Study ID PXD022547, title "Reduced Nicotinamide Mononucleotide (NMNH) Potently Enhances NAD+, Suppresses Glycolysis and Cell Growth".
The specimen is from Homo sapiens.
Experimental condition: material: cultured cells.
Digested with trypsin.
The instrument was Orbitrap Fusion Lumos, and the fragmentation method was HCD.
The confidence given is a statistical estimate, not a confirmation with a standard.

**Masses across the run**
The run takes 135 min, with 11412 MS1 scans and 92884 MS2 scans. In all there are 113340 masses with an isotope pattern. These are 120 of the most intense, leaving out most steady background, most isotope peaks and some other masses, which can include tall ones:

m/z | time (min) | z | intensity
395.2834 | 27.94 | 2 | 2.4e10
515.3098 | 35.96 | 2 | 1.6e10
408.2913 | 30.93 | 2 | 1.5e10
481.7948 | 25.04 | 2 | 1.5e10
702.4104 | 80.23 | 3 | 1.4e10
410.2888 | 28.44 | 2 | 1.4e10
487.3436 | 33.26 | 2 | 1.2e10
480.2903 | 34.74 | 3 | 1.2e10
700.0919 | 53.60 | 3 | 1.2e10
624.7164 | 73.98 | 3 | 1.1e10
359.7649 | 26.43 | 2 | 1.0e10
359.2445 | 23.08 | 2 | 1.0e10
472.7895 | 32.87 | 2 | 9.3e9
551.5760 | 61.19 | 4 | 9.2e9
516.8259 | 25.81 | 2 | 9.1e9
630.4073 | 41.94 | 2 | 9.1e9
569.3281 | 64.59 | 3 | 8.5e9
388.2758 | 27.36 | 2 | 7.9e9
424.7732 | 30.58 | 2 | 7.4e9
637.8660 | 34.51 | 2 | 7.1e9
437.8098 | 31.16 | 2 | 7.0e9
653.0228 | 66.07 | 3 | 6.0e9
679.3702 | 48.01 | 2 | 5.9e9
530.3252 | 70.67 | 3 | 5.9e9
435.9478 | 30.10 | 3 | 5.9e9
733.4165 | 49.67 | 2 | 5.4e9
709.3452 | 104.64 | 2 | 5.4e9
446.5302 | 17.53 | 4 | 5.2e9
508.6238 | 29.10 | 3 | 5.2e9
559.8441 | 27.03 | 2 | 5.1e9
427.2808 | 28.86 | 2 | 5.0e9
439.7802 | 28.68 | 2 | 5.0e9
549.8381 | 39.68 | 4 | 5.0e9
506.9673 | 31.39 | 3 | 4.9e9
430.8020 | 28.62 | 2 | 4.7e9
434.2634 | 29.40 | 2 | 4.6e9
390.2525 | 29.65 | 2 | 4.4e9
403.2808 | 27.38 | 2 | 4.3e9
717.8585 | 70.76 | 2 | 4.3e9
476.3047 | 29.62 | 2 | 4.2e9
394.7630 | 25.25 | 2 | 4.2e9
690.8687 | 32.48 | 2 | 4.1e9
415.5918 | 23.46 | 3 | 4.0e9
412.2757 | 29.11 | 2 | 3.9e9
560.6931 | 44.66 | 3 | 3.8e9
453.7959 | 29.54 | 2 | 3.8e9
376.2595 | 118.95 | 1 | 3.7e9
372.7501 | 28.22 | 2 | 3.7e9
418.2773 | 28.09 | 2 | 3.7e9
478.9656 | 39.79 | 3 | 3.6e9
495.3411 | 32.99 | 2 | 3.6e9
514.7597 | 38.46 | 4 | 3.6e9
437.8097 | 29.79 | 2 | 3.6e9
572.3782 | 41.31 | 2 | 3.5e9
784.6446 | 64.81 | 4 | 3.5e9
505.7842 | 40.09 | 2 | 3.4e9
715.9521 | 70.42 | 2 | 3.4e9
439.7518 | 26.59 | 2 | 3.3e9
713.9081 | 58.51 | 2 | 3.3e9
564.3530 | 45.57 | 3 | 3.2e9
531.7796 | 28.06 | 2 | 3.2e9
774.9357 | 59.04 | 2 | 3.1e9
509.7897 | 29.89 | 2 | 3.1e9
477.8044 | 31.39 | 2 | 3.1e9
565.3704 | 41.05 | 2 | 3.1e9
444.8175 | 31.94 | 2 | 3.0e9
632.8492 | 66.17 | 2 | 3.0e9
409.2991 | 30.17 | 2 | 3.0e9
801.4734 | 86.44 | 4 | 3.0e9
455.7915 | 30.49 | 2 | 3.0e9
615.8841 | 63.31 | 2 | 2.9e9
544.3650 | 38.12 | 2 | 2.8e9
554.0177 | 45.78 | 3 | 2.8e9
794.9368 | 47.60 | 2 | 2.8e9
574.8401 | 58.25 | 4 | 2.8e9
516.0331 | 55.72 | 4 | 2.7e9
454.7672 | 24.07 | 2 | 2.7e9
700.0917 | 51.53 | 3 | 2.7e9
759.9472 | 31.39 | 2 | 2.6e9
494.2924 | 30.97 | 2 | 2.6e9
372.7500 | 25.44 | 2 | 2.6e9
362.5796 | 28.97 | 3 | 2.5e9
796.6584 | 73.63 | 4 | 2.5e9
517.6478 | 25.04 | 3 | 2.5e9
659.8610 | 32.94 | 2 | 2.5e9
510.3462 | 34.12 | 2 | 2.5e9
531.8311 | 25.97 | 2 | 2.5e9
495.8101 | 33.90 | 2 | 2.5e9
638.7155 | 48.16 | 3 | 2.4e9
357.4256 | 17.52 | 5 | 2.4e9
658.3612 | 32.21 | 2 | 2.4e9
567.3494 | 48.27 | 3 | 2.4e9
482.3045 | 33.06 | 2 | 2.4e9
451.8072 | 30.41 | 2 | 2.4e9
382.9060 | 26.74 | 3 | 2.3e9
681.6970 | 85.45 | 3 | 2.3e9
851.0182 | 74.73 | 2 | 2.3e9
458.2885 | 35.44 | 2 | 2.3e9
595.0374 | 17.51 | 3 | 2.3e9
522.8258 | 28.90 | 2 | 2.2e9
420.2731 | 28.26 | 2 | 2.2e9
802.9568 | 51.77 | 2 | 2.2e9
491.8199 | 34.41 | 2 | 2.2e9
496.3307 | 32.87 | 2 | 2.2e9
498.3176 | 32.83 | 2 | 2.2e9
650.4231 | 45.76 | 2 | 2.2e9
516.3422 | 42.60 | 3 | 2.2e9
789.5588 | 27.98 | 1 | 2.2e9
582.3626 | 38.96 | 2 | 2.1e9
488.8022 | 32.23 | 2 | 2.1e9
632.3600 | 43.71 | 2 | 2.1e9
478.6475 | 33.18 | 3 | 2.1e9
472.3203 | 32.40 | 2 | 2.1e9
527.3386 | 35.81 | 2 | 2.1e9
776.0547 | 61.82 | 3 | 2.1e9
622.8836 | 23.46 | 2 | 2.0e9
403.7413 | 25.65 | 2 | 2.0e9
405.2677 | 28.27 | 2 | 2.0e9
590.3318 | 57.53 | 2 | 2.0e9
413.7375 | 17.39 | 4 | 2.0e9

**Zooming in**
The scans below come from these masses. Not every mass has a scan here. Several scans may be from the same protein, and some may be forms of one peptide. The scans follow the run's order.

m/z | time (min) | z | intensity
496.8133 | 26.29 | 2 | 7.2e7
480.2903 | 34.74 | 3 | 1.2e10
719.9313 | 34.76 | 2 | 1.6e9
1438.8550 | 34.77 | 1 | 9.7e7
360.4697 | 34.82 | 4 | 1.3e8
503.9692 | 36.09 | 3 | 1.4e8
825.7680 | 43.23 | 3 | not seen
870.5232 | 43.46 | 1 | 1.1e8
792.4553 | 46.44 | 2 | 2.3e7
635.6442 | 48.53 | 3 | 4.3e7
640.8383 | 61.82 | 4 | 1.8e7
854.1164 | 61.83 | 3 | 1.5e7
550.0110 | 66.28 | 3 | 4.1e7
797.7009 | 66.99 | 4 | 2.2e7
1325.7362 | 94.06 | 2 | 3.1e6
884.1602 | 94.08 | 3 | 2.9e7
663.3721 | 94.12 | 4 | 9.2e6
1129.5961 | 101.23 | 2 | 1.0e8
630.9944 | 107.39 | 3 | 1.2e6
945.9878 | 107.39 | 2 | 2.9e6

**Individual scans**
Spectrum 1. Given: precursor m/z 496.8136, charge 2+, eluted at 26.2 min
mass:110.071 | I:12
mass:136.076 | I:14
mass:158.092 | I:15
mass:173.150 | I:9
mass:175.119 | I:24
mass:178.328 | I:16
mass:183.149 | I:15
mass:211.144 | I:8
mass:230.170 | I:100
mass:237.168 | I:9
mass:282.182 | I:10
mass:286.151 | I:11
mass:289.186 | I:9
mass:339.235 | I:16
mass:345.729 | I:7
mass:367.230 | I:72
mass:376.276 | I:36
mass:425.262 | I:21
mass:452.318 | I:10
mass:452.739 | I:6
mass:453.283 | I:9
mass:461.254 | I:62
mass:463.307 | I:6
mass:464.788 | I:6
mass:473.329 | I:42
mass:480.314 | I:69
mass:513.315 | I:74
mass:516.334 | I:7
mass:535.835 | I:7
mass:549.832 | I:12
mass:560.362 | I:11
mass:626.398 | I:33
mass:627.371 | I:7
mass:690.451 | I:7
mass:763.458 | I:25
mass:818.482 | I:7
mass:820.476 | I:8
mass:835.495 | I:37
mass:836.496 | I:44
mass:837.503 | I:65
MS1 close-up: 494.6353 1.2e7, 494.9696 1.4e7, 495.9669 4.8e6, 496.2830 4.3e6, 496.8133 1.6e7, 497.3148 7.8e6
Identified fragments: immonium H (110.07); y1-NH3 (158.09); y1 (175.12); whole tag (230.17); int(PIA) (282.18); y3-NH3 (286.15); a1 (339.24); b4^2+ (345.73); b1 (367.23); a2 (452.32); b2 (480.31); y5 (513.32); y6 (626.40); b4 (690.45)
Suggested sequence: [TMT6plex]-HIPIAGR [95%]
Protein: Actin-related protein 3 (ACTR3, P61158) (or a close relative)

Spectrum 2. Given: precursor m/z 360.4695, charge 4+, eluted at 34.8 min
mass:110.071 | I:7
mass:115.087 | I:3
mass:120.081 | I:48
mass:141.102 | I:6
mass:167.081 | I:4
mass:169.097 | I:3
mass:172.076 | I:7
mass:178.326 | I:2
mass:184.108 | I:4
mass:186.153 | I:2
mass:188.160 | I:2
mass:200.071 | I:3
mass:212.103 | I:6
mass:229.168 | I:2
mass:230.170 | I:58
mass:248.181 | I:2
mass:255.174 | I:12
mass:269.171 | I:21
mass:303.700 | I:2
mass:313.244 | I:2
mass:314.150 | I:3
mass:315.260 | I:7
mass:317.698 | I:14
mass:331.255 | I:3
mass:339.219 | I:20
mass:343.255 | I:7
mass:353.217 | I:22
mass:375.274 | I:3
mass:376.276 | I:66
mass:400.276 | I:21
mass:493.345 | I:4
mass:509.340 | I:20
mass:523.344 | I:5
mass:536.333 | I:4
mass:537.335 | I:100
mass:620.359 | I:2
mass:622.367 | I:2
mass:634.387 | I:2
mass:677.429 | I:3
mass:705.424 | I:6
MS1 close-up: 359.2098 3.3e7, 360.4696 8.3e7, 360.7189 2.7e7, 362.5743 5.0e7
Identified fragments: immonium H (110.07); immonium F (120.08); int(PA-CO) (141.10); int(PA) (169.10); int(PN-CO) (184.11); int(PN) (212.10); whole tag (230.17); b3^2+ (269.17); a1 (315.26); b4^2+ (317.70); b1 (343.26); b5^2+ (353.22); y1 (376.28); b2 (400.28); a3 (509.34); y2 (523.34); b3 (537.34); y3-NH3 (620.36); b4 (634.39); a5 (677.43); b5 (705.42)
Suggested sequence: [TMT6plex]-IGHPAPNFK[TMT6plex] [99%]
Protein: Peroxiredoxin-1 (PRDX1, Q06830)

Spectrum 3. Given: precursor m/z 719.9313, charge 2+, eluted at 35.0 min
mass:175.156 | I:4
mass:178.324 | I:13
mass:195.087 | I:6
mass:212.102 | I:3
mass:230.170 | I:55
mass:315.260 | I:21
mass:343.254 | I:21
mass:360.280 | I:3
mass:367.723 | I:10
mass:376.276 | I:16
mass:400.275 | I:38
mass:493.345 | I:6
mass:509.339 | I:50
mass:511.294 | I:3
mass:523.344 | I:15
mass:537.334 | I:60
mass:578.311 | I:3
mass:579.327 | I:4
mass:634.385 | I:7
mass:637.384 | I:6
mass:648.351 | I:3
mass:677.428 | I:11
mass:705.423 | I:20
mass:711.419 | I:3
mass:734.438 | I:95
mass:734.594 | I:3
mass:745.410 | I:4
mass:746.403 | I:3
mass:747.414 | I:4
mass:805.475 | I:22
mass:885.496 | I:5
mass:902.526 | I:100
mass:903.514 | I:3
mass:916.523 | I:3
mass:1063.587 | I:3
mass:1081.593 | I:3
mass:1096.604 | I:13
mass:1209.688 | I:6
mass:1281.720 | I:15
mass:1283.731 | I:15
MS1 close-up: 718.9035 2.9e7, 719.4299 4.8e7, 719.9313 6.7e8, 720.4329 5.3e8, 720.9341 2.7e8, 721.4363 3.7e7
Same neutral mass as scan 2, at another charge and at about the same time. The peaks in common include that scan's b1, b2, b3, b4, b5, y1 and y2.
Identified fragments: int(GH) (195.09); int(PN) (212.10); whole tag (230.17); a1 (315.26); b1 (343.25); y4^2+ (367.72); y1 (376.28); b2 (400.28); a3 (509.34); y2 (523.34); b3 (537.33); b4 (634.39); y3 (637.38); a5 (677.43); b5 (705.42); p-NH3^2+ (711.42); y4 (734.44); y5 (805.48); y6-NH3 (885.50); y6 (902.53); b7 (916.52); b8 (1063.59); y8 (1096.60)
Suggested sequence: [TMT6plex]-IGHPAPNFK[TMT6plex] [99%]
Protein: Peroxiredoxin-1 (PRDX1, Q06830)

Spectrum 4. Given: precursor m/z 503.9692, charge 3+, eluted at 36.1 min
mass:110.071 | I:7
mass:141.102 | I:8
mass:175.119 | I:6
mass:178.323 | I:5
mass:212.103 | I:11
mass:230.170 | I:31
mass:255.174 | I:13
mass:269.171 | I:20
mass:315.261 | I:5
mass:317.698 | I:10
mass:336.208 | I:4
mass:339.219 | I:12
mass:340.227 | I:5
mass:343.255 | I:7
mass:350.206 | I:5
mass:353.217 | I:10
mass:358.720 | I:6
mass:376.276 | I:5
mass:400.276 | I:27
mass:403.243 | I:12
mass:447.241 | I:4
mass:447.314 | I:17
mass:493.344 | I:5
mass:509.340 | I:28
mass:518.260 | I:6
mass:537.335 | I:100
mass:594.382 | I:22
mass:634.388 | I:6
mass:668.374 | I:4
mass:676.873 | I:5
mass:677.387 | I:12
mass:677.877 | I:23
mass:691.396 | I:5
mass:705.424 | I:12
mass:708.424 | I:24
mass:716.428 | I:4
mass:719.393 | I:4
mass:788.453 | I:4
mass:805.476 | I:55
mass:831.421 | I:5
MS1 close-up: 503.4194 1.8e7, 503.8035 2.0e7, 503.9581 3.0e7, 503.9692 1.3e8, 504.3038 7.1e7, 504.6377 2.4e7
Compared with scan 2, this peptide measures about 71.04 Da heavier. Shared peaks include scan 2's b1, b2, b3, b3^2+, b4, b4^2+, b5 and b5^2+. Moved by the same mass: that scan's y1 to 447.31 (y2 here), y2 to 594.38 (y3 here).
Identified fragments: immonium H (110.07); int(PN) (212.10); whole tag (230.17); b3^2+ (269.17); a1 (315.26); b4^2+ (317.70); b1 (343.26); b5^2+ (353.22); b2 (400.28); y5^2+ (403.24); y2 (447.31); a3 (509.34); b3 (537.34); y3 (594.38); b4 (634.39); y4-NH3 (691.40); b5 (705.42); y4 (708.42); int(PNFK[TMT6plex]) (716.43); y5-NH3 (788.45); y5 (805.48)
Suggested sequence: [TMT6plex]-IGHPAPNFK[TMT6plex]A [99%]
Protein: Peroxiredoxin-1 (PRDX1, Q06830)

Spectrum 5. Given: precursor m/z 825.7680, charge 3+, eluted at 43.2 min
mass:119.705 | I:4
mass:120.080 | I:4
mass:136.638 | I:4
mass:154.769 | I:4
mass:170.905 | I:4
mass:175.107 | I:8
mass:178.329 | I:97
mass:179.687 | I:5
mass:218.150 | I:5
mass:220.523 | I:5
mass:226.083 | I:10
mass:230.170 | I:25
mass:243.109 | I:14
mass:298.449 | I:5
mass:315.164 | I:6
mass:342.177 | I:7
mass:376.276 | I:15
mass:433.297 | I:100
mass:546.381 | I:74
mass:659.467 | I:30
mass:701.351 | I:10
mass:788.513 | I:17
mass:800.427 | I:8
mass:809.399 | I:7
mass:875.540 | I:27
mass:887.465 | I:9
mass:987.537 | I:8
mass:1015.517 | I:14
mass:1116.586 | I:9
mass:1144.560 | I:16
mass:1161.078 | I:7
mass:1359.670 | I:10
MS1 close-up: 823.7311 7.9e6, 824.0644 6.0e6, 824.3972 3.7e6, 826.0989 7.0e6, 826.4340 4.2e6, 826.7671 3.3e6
Identified fragments: nothing assigned
Suggested sequence: unidentified

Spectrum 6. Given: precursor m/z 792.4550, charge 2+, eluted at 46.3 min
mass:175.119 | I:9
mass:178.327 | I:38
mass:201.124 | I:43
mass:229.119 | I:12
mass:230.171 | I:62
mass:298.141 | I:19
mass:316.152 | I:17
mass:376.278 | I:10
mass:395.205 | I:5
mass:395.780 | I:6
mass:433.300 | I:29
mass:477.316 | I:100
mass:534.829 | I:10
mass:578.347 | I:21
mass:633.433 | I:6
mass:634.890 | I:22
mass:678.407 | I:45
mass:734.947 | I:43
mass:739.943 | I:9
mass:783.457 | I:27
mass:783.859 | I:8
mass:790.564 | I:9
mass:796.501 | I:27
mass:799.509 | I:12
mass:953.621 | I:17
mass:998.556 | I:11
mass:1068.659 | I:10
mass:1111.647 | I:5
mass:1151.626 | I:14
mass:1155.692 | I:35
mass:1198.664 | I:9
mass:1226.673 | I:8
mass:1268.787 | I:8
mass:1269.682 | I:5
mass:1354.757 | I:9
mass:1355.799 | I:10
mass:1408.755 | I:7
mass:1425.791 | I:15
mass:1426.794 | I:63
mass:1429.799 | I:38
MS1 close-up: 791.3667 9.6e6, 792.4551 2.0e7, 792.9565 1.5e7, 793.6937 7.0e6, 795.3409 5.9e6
Identified fragments: a2 (201.12); b2 (229.12); whole tag (230.17); b3-H2O (298.14); b3 (316.15); y1 (376.28); y2 (433.30); y5^2+ (534.83); y6^2+ (578.35); y7^2+ (634.89); y8^2+ (678.41); y9^2+ (734.95); p-H2O^2+ (783.46); y3 (790.56); y4 (953.62); y5 (1068.66); b8 (1151.63); y6 (1155.69); y7 (1268.79); y8 (1355.80)
Suggested sequence: DISLSDYK[TMT6plex]GK[TMT6plex] [99%]
Protein: Peroxiredoxin-1 (PRDX1, Q06830)

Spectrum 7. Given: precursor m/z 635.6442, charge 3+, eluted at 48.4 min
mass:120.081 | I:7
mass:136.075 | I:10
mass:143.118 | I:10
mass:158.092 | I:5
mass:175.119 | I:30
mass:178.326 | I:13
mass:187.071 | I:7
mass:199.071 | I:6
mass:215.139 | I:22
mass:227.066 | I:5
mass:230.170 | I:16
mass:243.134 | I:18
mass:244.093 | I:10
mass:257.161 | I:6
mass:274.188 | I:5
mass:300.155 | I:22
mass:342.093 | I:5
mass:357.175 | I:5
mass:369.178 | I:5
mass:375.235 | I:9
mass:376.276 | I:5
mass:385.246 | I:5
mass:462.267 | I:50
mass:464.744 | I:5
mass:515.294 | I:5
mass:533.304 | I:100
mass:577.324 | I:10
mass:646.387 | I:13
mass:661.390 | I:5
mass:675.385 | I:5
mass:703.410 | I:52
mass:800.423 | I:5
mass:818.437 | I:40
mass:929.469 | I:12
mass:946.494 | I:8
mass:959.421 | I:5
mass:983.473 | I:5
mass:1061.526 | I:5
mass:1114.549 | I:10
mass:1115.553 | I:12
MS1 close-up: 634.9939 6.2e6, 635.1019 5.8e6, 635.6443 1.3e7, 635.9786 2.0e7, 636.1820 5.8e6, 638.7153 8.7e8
Identified fragments: nothing assigned
Suggested sequence: unassigned

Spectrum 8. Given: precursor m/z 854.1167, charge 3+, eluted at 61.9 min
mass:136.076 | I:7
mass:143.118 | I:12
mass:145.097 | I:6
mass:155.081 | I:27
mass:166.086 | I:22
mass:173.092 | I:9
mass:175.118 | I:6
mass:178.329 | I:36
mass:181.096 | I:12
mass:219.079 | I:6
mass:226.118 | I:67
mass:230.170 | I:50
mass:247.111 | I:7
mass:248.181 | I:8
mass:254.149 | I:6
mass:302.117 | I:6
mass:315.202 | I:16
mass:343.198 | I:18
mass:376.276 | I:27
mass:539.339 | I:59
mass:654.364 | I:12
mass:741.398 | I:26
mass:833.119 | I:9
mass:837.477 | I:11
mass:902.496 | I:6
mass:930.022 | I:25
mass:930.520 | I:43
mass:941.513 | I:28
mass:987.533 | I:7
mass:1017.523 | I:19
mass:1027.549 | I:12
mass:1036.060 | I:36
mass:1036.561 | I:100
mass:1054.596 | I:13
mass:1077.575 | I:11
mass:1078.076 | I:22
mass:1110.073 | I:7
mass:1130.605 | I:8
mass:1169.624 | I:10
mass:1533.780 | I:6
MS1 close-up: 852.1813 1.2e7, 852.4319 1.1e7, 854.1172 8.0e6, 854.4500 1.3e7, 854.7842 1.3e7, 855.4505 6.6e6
Identified fragments: immonium Y (136.08); a2 (145.10); b2-H2O (155.08); b2 (173.09); b3-H2O (226.12); whole tag (230.17); int(VM[Oxidation]) (247.11); a4 (315.20); b4 (343.20); y1 (376.28); y2 (539.34); y3 (654.36); y4 (741.40); y10^2+ (837.48); int(PDGQFK[TMT6plex]) (902.50); y12^2+ (930.02); y12^2+ 13C (930.52); y6 (941.51); y13^2+ (987.53); y14-NH3^2+ (1027.55); y14^2+ (1036.06); y7 (1054.60); y8 (1169.62)
Suggested sequence: ATAVM[Oxidation]PDGQFK[TMT6plex]DISLSDYK[TMT6plex] [99%]
Protein: Peroxiredoxin-1 (PRDX1, Q06830)

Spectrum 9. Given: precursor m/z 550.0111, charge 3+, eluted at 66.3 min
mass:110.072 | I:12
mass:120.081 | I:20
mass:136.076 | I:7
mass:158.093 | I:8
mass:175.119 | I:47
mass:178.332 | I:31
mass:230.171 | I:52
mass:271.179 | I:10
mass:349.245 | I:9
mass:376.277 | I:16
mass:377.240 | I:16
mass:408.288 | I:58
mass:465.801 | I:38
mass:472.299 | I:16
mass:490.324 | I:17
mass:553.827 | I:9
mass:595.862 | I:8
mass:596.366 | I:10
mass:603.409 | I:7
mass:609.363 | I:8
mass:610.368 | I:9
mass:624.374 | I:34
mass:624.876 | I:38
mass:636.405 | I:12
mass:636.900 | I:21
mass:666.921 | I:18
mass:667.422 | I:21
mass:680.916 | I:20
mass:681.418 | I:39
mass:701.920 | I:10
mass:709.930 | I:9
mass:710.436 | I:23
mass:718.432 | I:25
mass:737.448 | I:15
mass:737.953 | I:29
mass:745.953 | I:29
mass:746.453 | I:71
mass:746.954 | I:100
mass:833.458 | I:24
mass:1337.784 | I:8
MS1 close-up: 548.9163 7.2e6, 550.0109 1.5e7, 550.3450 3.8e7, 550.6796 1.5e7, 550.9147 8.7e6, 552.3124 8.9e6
Identified fragments: immonium F (120.08); y1-NH3 (158.09); y1 (175.12); whole tag (230.17); y2-NH3 (271.18); a1 (349.25); b1 (377.24); y5^2+ (408.29); y6^2+ (465.80); b2 (490.32); b6^2+ (595.86); b6^2+ 13C (596.37); b3 (603.41); b7^2+ (624.37); b7^2+ 13C (624.88); y9^2+ (636.41); b8^2+ (680.92); b4 (718.43); b5 (833.46)
Suggested sequence: [TMT6plex]-FIIDDK[TMT6plex]GILR [99%]
Protein: Peroxiredoxin-1 (PRDX1, Q06830) (or a close relative)

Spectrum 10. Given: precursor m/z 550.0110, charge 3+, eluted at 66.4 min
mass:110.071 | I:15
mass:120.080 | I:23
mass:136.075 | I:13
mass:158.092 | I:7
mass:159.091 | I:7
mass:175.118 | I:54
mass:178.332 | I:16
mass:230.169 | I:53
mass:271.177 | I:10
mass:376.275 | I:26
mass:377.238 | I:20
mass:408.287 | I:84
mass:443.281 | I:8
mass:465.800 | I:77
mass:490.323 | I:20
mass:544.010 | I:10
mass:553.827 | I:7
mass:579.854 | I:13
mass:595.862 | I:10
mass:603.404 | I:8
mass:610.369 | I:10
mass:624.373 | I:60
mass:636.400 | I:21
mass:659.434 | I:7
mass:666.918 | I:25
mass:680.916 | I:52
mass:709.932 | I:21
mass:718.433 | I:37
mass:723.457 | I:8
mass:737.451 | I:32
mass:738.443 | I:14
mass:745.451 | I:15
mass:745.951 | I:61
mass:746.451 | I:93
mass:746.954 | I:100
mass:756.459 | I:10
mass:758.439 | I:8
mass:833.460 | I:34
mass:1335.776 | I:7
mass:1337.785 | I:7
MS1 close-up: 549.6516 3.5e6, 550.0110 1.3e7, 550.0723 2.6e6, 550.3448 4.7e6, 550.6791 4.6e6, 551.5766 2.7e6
The same precursor as scan 9 and at about the same time. Shared peaks include that scan's b5, b6^2+, b7^2+, b8^2+, y1, y5^2+, y6^2+ and y9^2+.
Identified fragments: immonium F (120.08); y1-NH3 (158.09); y1 (175.12); whole tag (230.17); y2-NH3 (271.18); b1 (377.24); y5^2+ (408.29); y6^2+ (465.80); b2 (490.32); p-H2O^3+ (544.01); y8^2+ (579.85); b6^2+ (595.86); b3 (603.40); b7^2+ (624.37); y9^2+ (636.40); b8^2+ (680.92); b4 (718.43); b9^2+ (737.45); b5 (833.46)
Suggested sequence: [TMT6plex]-FIIDDK[TMT6plex]GILR [99%]
Protein: Peroxiredoxin-1 (PRDX1, Q06830) (or a close relative)

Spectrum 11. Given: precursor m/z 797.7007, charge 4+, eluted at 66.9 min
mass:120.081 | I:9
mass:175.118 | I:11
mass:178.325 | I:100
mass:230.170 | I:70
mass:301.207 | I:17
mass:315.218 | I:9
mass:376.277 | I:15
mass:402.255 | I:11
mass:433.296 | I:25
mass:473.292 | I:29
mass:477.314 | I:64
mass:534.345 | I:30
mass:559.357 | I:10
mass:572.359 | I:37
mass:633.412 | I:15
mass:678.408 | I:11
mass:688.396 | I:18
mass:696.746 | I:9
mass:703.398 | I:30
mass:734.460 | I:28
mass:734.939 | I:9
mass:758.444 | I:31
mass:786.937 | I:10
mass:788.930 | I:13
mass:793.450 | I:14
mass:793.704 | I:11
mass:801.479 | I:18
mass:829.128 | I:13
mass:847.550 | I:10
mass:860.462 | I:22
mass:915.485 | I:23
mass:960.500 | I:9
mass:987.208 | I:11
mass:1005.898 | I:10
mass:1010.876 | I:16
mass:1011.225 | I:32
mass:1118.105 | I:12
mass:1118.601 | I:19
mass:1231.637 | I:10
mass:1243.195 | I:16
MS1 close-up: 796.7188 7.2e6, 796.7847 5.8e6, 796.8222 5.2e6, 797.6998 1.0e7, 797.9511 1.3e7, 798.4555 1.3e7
Compared with scan 6, the neutral mass is about 1603.88 Da heavier. Shared peaks include scan 6's y1, y2, y8^2+ and y9^2+.
Identified fragments: immonium F (120.08); whole tag (230.17); b1 (301.21); y1 (376.28); b2 (402.26); y2 (433.30); b3 (473.29); y4^2+ (477.31); b4 (572.36); y8^2+ (678.41); y12^3+ (696.75); b5 (703.40); y9^2+ (734.94); y14^3+ (758.44); p-NH3^4+ (793.45); p-NH3^4+ 13C (793.70); y16^3+ (829.13); b12^2+ (860.46); b7 (915.49); b14^2+ (960.50); b17^2+ (1118.11); b17^2+ 13C (1118.60); y16^2+ (1243.20)
Suggested sequence: [TMT6plex]-ATAVMPDGQFK[TMT6plex]DISLSDYK[TMT6plex]GK[TMT6plex] [99%]
Protein: Peroxiredoxin-1 (PRDX1, Q06830)

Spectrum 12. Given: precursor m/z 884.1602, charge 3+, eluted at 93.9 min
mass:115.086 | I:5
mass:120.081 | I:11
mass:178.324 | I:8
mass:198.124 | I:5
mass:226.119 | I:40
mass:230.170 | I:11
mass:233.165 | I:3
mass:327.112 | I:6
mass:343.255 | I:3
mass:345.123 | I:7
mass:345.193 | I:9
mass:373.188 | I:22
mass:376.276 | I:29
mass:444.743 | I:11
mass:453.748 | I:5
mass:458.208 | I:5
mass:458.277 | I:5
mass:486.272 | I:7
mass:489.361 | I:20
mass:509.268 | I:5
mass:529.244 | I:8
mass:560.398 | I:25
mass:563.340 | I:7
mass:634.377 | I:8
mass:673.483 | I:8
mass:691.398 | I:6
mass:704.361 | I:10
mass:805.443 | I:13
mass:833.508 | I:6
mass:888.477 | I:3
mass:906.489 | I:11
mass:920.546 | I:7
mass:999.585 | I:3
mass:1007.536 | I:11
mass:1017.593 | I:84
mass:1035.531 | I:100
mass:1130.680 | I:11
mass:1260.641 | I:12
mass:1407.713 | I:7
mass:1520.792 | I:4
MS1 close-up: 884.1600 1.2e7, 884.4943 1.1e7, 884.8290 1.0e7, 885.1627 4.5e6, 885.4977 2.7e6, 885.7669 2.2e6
Identified fragments: immonium F (120.08); int(PQ-CO) (198.12); int(PQ) (226.12); whole tag (230.17); int(PSC[Carbamidomethyl]-H2O) (327.11); b1 (343.26); int(PSC[Carbamidomethyl]) (345.12); int(PQF) (373.19); y1 (376.28); int(IPSC[Carbamidomethyl]) (458.21); int(PQFI) (486.27); y2 (489.36); int(PSC[Carbamidomethyl]IA) (529.24); y3 (560.40); b3 (563.34); b4 (634.38); y4 (673.48); b5 (691.40); b6 (805.44); y5 (833.51); b7-H2O (888.48); b7 (906.49); y6 (920.55); y7-H2O (999.59); a8 (1007.54); y7 (1017.59); b8 (1035.53); y8 (1130.68); b10 (1260.64); b11 (1407.71); b12 (1520.79)
Suggested sequence: [TMT6plex]-LGYAGNTEPQFIIPSC[Carbamidomethyl]IAIK[TMT6plex] [99%]
Protein: Actin-related protein 3 (ACTR3, P61158)

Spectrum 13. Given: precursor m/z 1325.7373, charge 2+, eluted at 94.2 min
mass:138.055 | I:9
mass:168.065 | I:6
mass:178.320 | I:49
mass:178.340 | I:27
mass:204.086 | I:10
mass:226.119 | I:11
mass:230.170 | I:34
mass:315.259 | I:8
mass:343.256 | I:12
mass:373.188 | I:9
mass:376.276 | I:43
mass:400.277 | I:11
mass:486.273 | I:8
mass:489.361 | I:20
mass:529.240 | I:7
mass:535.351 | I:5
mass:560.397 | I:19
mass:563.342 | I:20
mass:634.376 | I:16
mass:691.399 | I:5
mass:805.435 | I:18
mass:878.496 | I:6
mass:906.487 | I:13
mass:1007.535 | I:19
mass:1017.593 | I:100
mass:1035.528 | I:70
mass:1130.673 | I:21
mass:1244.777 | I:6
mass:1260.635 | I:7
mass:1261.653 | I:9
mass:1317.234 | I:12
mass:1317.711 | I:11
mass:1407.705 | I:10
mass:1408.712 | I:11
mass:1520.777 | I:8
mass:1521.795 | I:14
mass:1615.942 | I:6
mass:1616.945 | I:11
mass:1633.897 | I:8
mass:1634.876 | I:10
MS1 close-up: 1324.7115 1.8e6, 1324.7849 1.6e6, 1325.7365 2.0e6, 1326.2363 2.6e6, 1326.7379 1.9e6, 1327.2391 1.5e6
The same neutral mass as scan 12, in a different charge state and at about the same time. Shared peaks include that scan's b10, b11, b12, y1, y2, y3, y7 and y8.
Identified fragments: int(PQ) (226.12); whole tag (230.17); a1 (315.26); b1 (343.26); int(PQF) (373.19); y1 (376.28); b2 (400.28); int(PQFI) (486.27); y2 (489.36); int(PSC[Carbamidomethyl]IA) (529.24); a3 (535.35); y3 (560.40); b3 (563.34); b4 (634.38); b5 (691.40); b6 (805.44); a7 (878.50); b7 (906.49); a8 (1007.54); y7 (1017.59); b8 (1035.53); y8 (1130.67); b10 (1260.64); p-NH3^2+ (1317.23); b11 (1407.71); b11 13C (1408.71); b12 (1520.78); y12 (1615.94); y12 13C (1616.95); b13 (1633.90)
Suggested sequence: [TMT6plex]-LGYAGNTEPQFIIPSC[Carbamidomethyl]IAIK[TMT6plex] [99%]
Protein: Actin-related protein 3 (ACTR3, P61158)

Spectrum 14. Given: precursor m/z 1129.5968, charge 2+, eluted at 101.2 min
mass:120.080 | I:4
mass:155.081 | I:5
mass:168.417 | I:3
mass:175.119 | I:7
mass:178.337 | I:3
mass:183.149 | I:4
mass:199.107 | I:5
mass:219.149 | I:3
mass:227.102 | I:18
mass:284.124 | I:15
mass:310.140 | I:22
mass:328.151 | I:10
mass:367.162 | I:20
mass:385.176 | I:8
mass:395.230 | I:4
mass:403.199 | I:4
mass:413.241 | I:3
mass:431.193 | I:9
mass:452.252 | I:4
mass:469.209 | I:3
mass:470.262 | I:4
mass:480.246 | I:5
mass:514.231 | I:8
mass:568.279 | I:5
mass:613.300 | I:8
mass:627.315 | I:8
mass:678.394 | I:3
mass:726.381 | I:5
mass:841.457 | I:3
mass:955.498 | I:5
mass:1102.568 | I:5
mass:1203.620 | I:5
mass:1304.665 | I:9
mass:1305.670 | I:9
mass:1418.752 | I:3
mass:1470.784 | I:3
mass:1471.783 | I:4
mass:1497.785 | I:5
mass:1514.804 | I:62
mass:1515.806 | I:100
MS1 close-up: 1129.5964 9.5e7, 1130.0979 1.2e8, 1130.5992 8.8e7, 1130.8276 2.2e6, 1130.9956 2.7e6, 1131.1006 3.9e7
Identified fragments: nothing assigned
Suggested sequence: unidentified

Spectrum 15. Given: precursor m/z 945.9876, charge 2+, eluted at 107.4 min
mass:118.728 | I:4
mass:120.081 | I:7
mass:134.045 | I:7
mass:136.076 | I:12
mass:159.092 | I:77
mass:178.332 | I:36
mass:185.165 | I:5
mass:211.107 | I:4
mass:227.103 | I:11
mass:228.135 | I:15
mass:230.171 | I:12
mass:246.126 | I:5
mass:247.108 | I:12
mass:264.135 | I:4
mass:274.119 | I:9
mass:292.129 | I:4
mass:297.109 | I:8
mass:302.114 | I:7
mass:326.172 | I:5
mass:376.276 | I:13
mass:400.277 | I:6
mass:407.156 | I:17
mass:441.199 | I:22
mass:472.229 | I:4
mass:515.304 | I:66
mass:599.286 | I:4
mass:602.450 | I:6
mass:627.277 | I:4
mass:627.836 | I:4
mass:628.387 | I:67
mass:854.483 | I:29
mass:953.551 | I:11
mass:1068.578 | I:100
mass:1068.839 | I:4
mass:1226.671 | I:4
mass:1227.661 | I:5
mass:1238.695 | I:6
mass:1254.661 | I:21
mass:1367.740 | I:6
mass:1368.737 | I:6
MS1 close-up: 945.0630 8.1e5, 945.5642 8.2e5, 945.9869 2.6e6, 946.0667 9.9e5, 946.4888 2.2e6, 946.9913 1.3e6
Identified fragments: y1 (134.05); immonium Y (136.08); immonium W (159.09); int(PE) (227.10); int(VQ) (228.14); whole tag (230.17); int(QY-CO) (264.14); int(DW-CO) (274.12); int(QY) (292.13); y2 (297.11); int(DW) (302.11); int(DIP) (326.17); b2 (400.28); y3-H2O (407.16); int(PEVD) (441.20); b3 (515.30); int(PEVDW) (627.28); b4 (628.39); b6 (854.48); b7 (953.55); b8 (1068.58); a9 (1226.67); b9 (1254.66); b10 (1367.74); b10 13C (1368.74)
Suggested sequence: [TMT6plex]-GLDIPEVDWIVQYD [99%]
Protein: ATP-dependent RNA helicase DDX18 (DDX18, Q9NVP1)

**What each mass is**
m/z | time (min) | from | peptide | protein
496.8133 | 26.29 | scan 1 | [TMT6plex]-HIPIAGR | ACTR3 (or a close relative)
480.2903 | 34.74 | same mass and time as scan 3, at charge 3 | [TMT6plex]-IGHPAPNFK[TMT6plex] | PRDX1
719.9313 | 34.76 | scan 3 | [TMT6plex]-IGHPAPNFK[TMT6plex] | PRDX1
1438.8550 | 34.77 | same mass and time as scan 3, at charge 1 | [TMT6plex]-IGHPAPNFK[TMT6plex] | PRDX1
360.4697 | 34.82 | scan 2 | [TMT6plex]-IGHPAPNFK[TMT6plex] | PRDX1
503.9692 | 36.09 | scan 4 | [TMT6plex]-IGHPAPNFK[TMT6plex]A | PRDX1
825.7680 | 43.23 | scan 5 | not assigned | -
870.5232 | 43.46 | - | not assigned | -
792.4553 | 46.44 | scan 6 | DISLSDYK[TMT6plex]GK[TMT6plex] | PRDX1
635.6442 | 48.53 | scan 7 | not assigned | -
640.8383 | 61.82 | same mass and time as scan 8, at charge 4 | ATAVM[Oxidation]PDGQFK[TMT6plex]DISLSDYK[TMT6plex] | PRDX1
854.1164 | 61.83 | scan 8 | ATAVM[Oxidation]PDGQFK[TMT6plex]DISLSDYK[TMT6plex] | PRDX1
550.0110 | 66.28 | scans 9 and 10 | [TMT6plex]-FIIDDK[TMT6plex]GILR | PRDX1 (or a close relative)
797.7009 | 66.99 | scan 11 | [TMT6plex]-ATAVMPDGQFK[TMT6plex]DISLSDYK[TMT6plex]GK[TMT6plex] | PRDX1
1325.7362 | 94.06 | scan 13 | [TMT6plex]-LGYAGNTEPQFIIPSC[Carbamidomethyl]IAIK[TMT6plex] | ACTR3
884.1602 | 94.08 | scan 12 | [TMT6plex]-LGYAGNTEPQFIIPSC[Carbamidomethyl]IAIK[TMT6plex] | ACTR3
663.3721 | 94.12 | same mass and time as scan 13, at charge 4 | [TMT6plex]-LGYAGNTEPQFIIPSC[Carbamidomethyl]IAIK[TMT6plex] | ACTR3
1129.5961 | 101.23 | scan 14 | not assigned | -
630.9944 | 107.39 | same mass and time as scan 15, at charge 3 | [TMT6plex]-GLDIPEVDWIVQYD | DDX18
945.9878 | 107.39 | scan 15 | [TMT6plex]-GLDIPEVDWIVQYD | DDX18

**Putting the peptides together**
- Scans 1, 12 and 13: 2 peptides of Actin-related protein 3 (ACTR3, P61158). These scans cover residues 19-38 and 192-198 of its 418 residues. 1 of the peptides could also come from a close relative.
- Scans 2, 3, 4, 6, 8, 9, 10 and 11: 6 peptides of Peroxiredoxin-1 (PRDX1, Q06830). These scans cover residues 8-37 and 131-140 of its 199 residues. 1 of the peptides could also come from a close relative.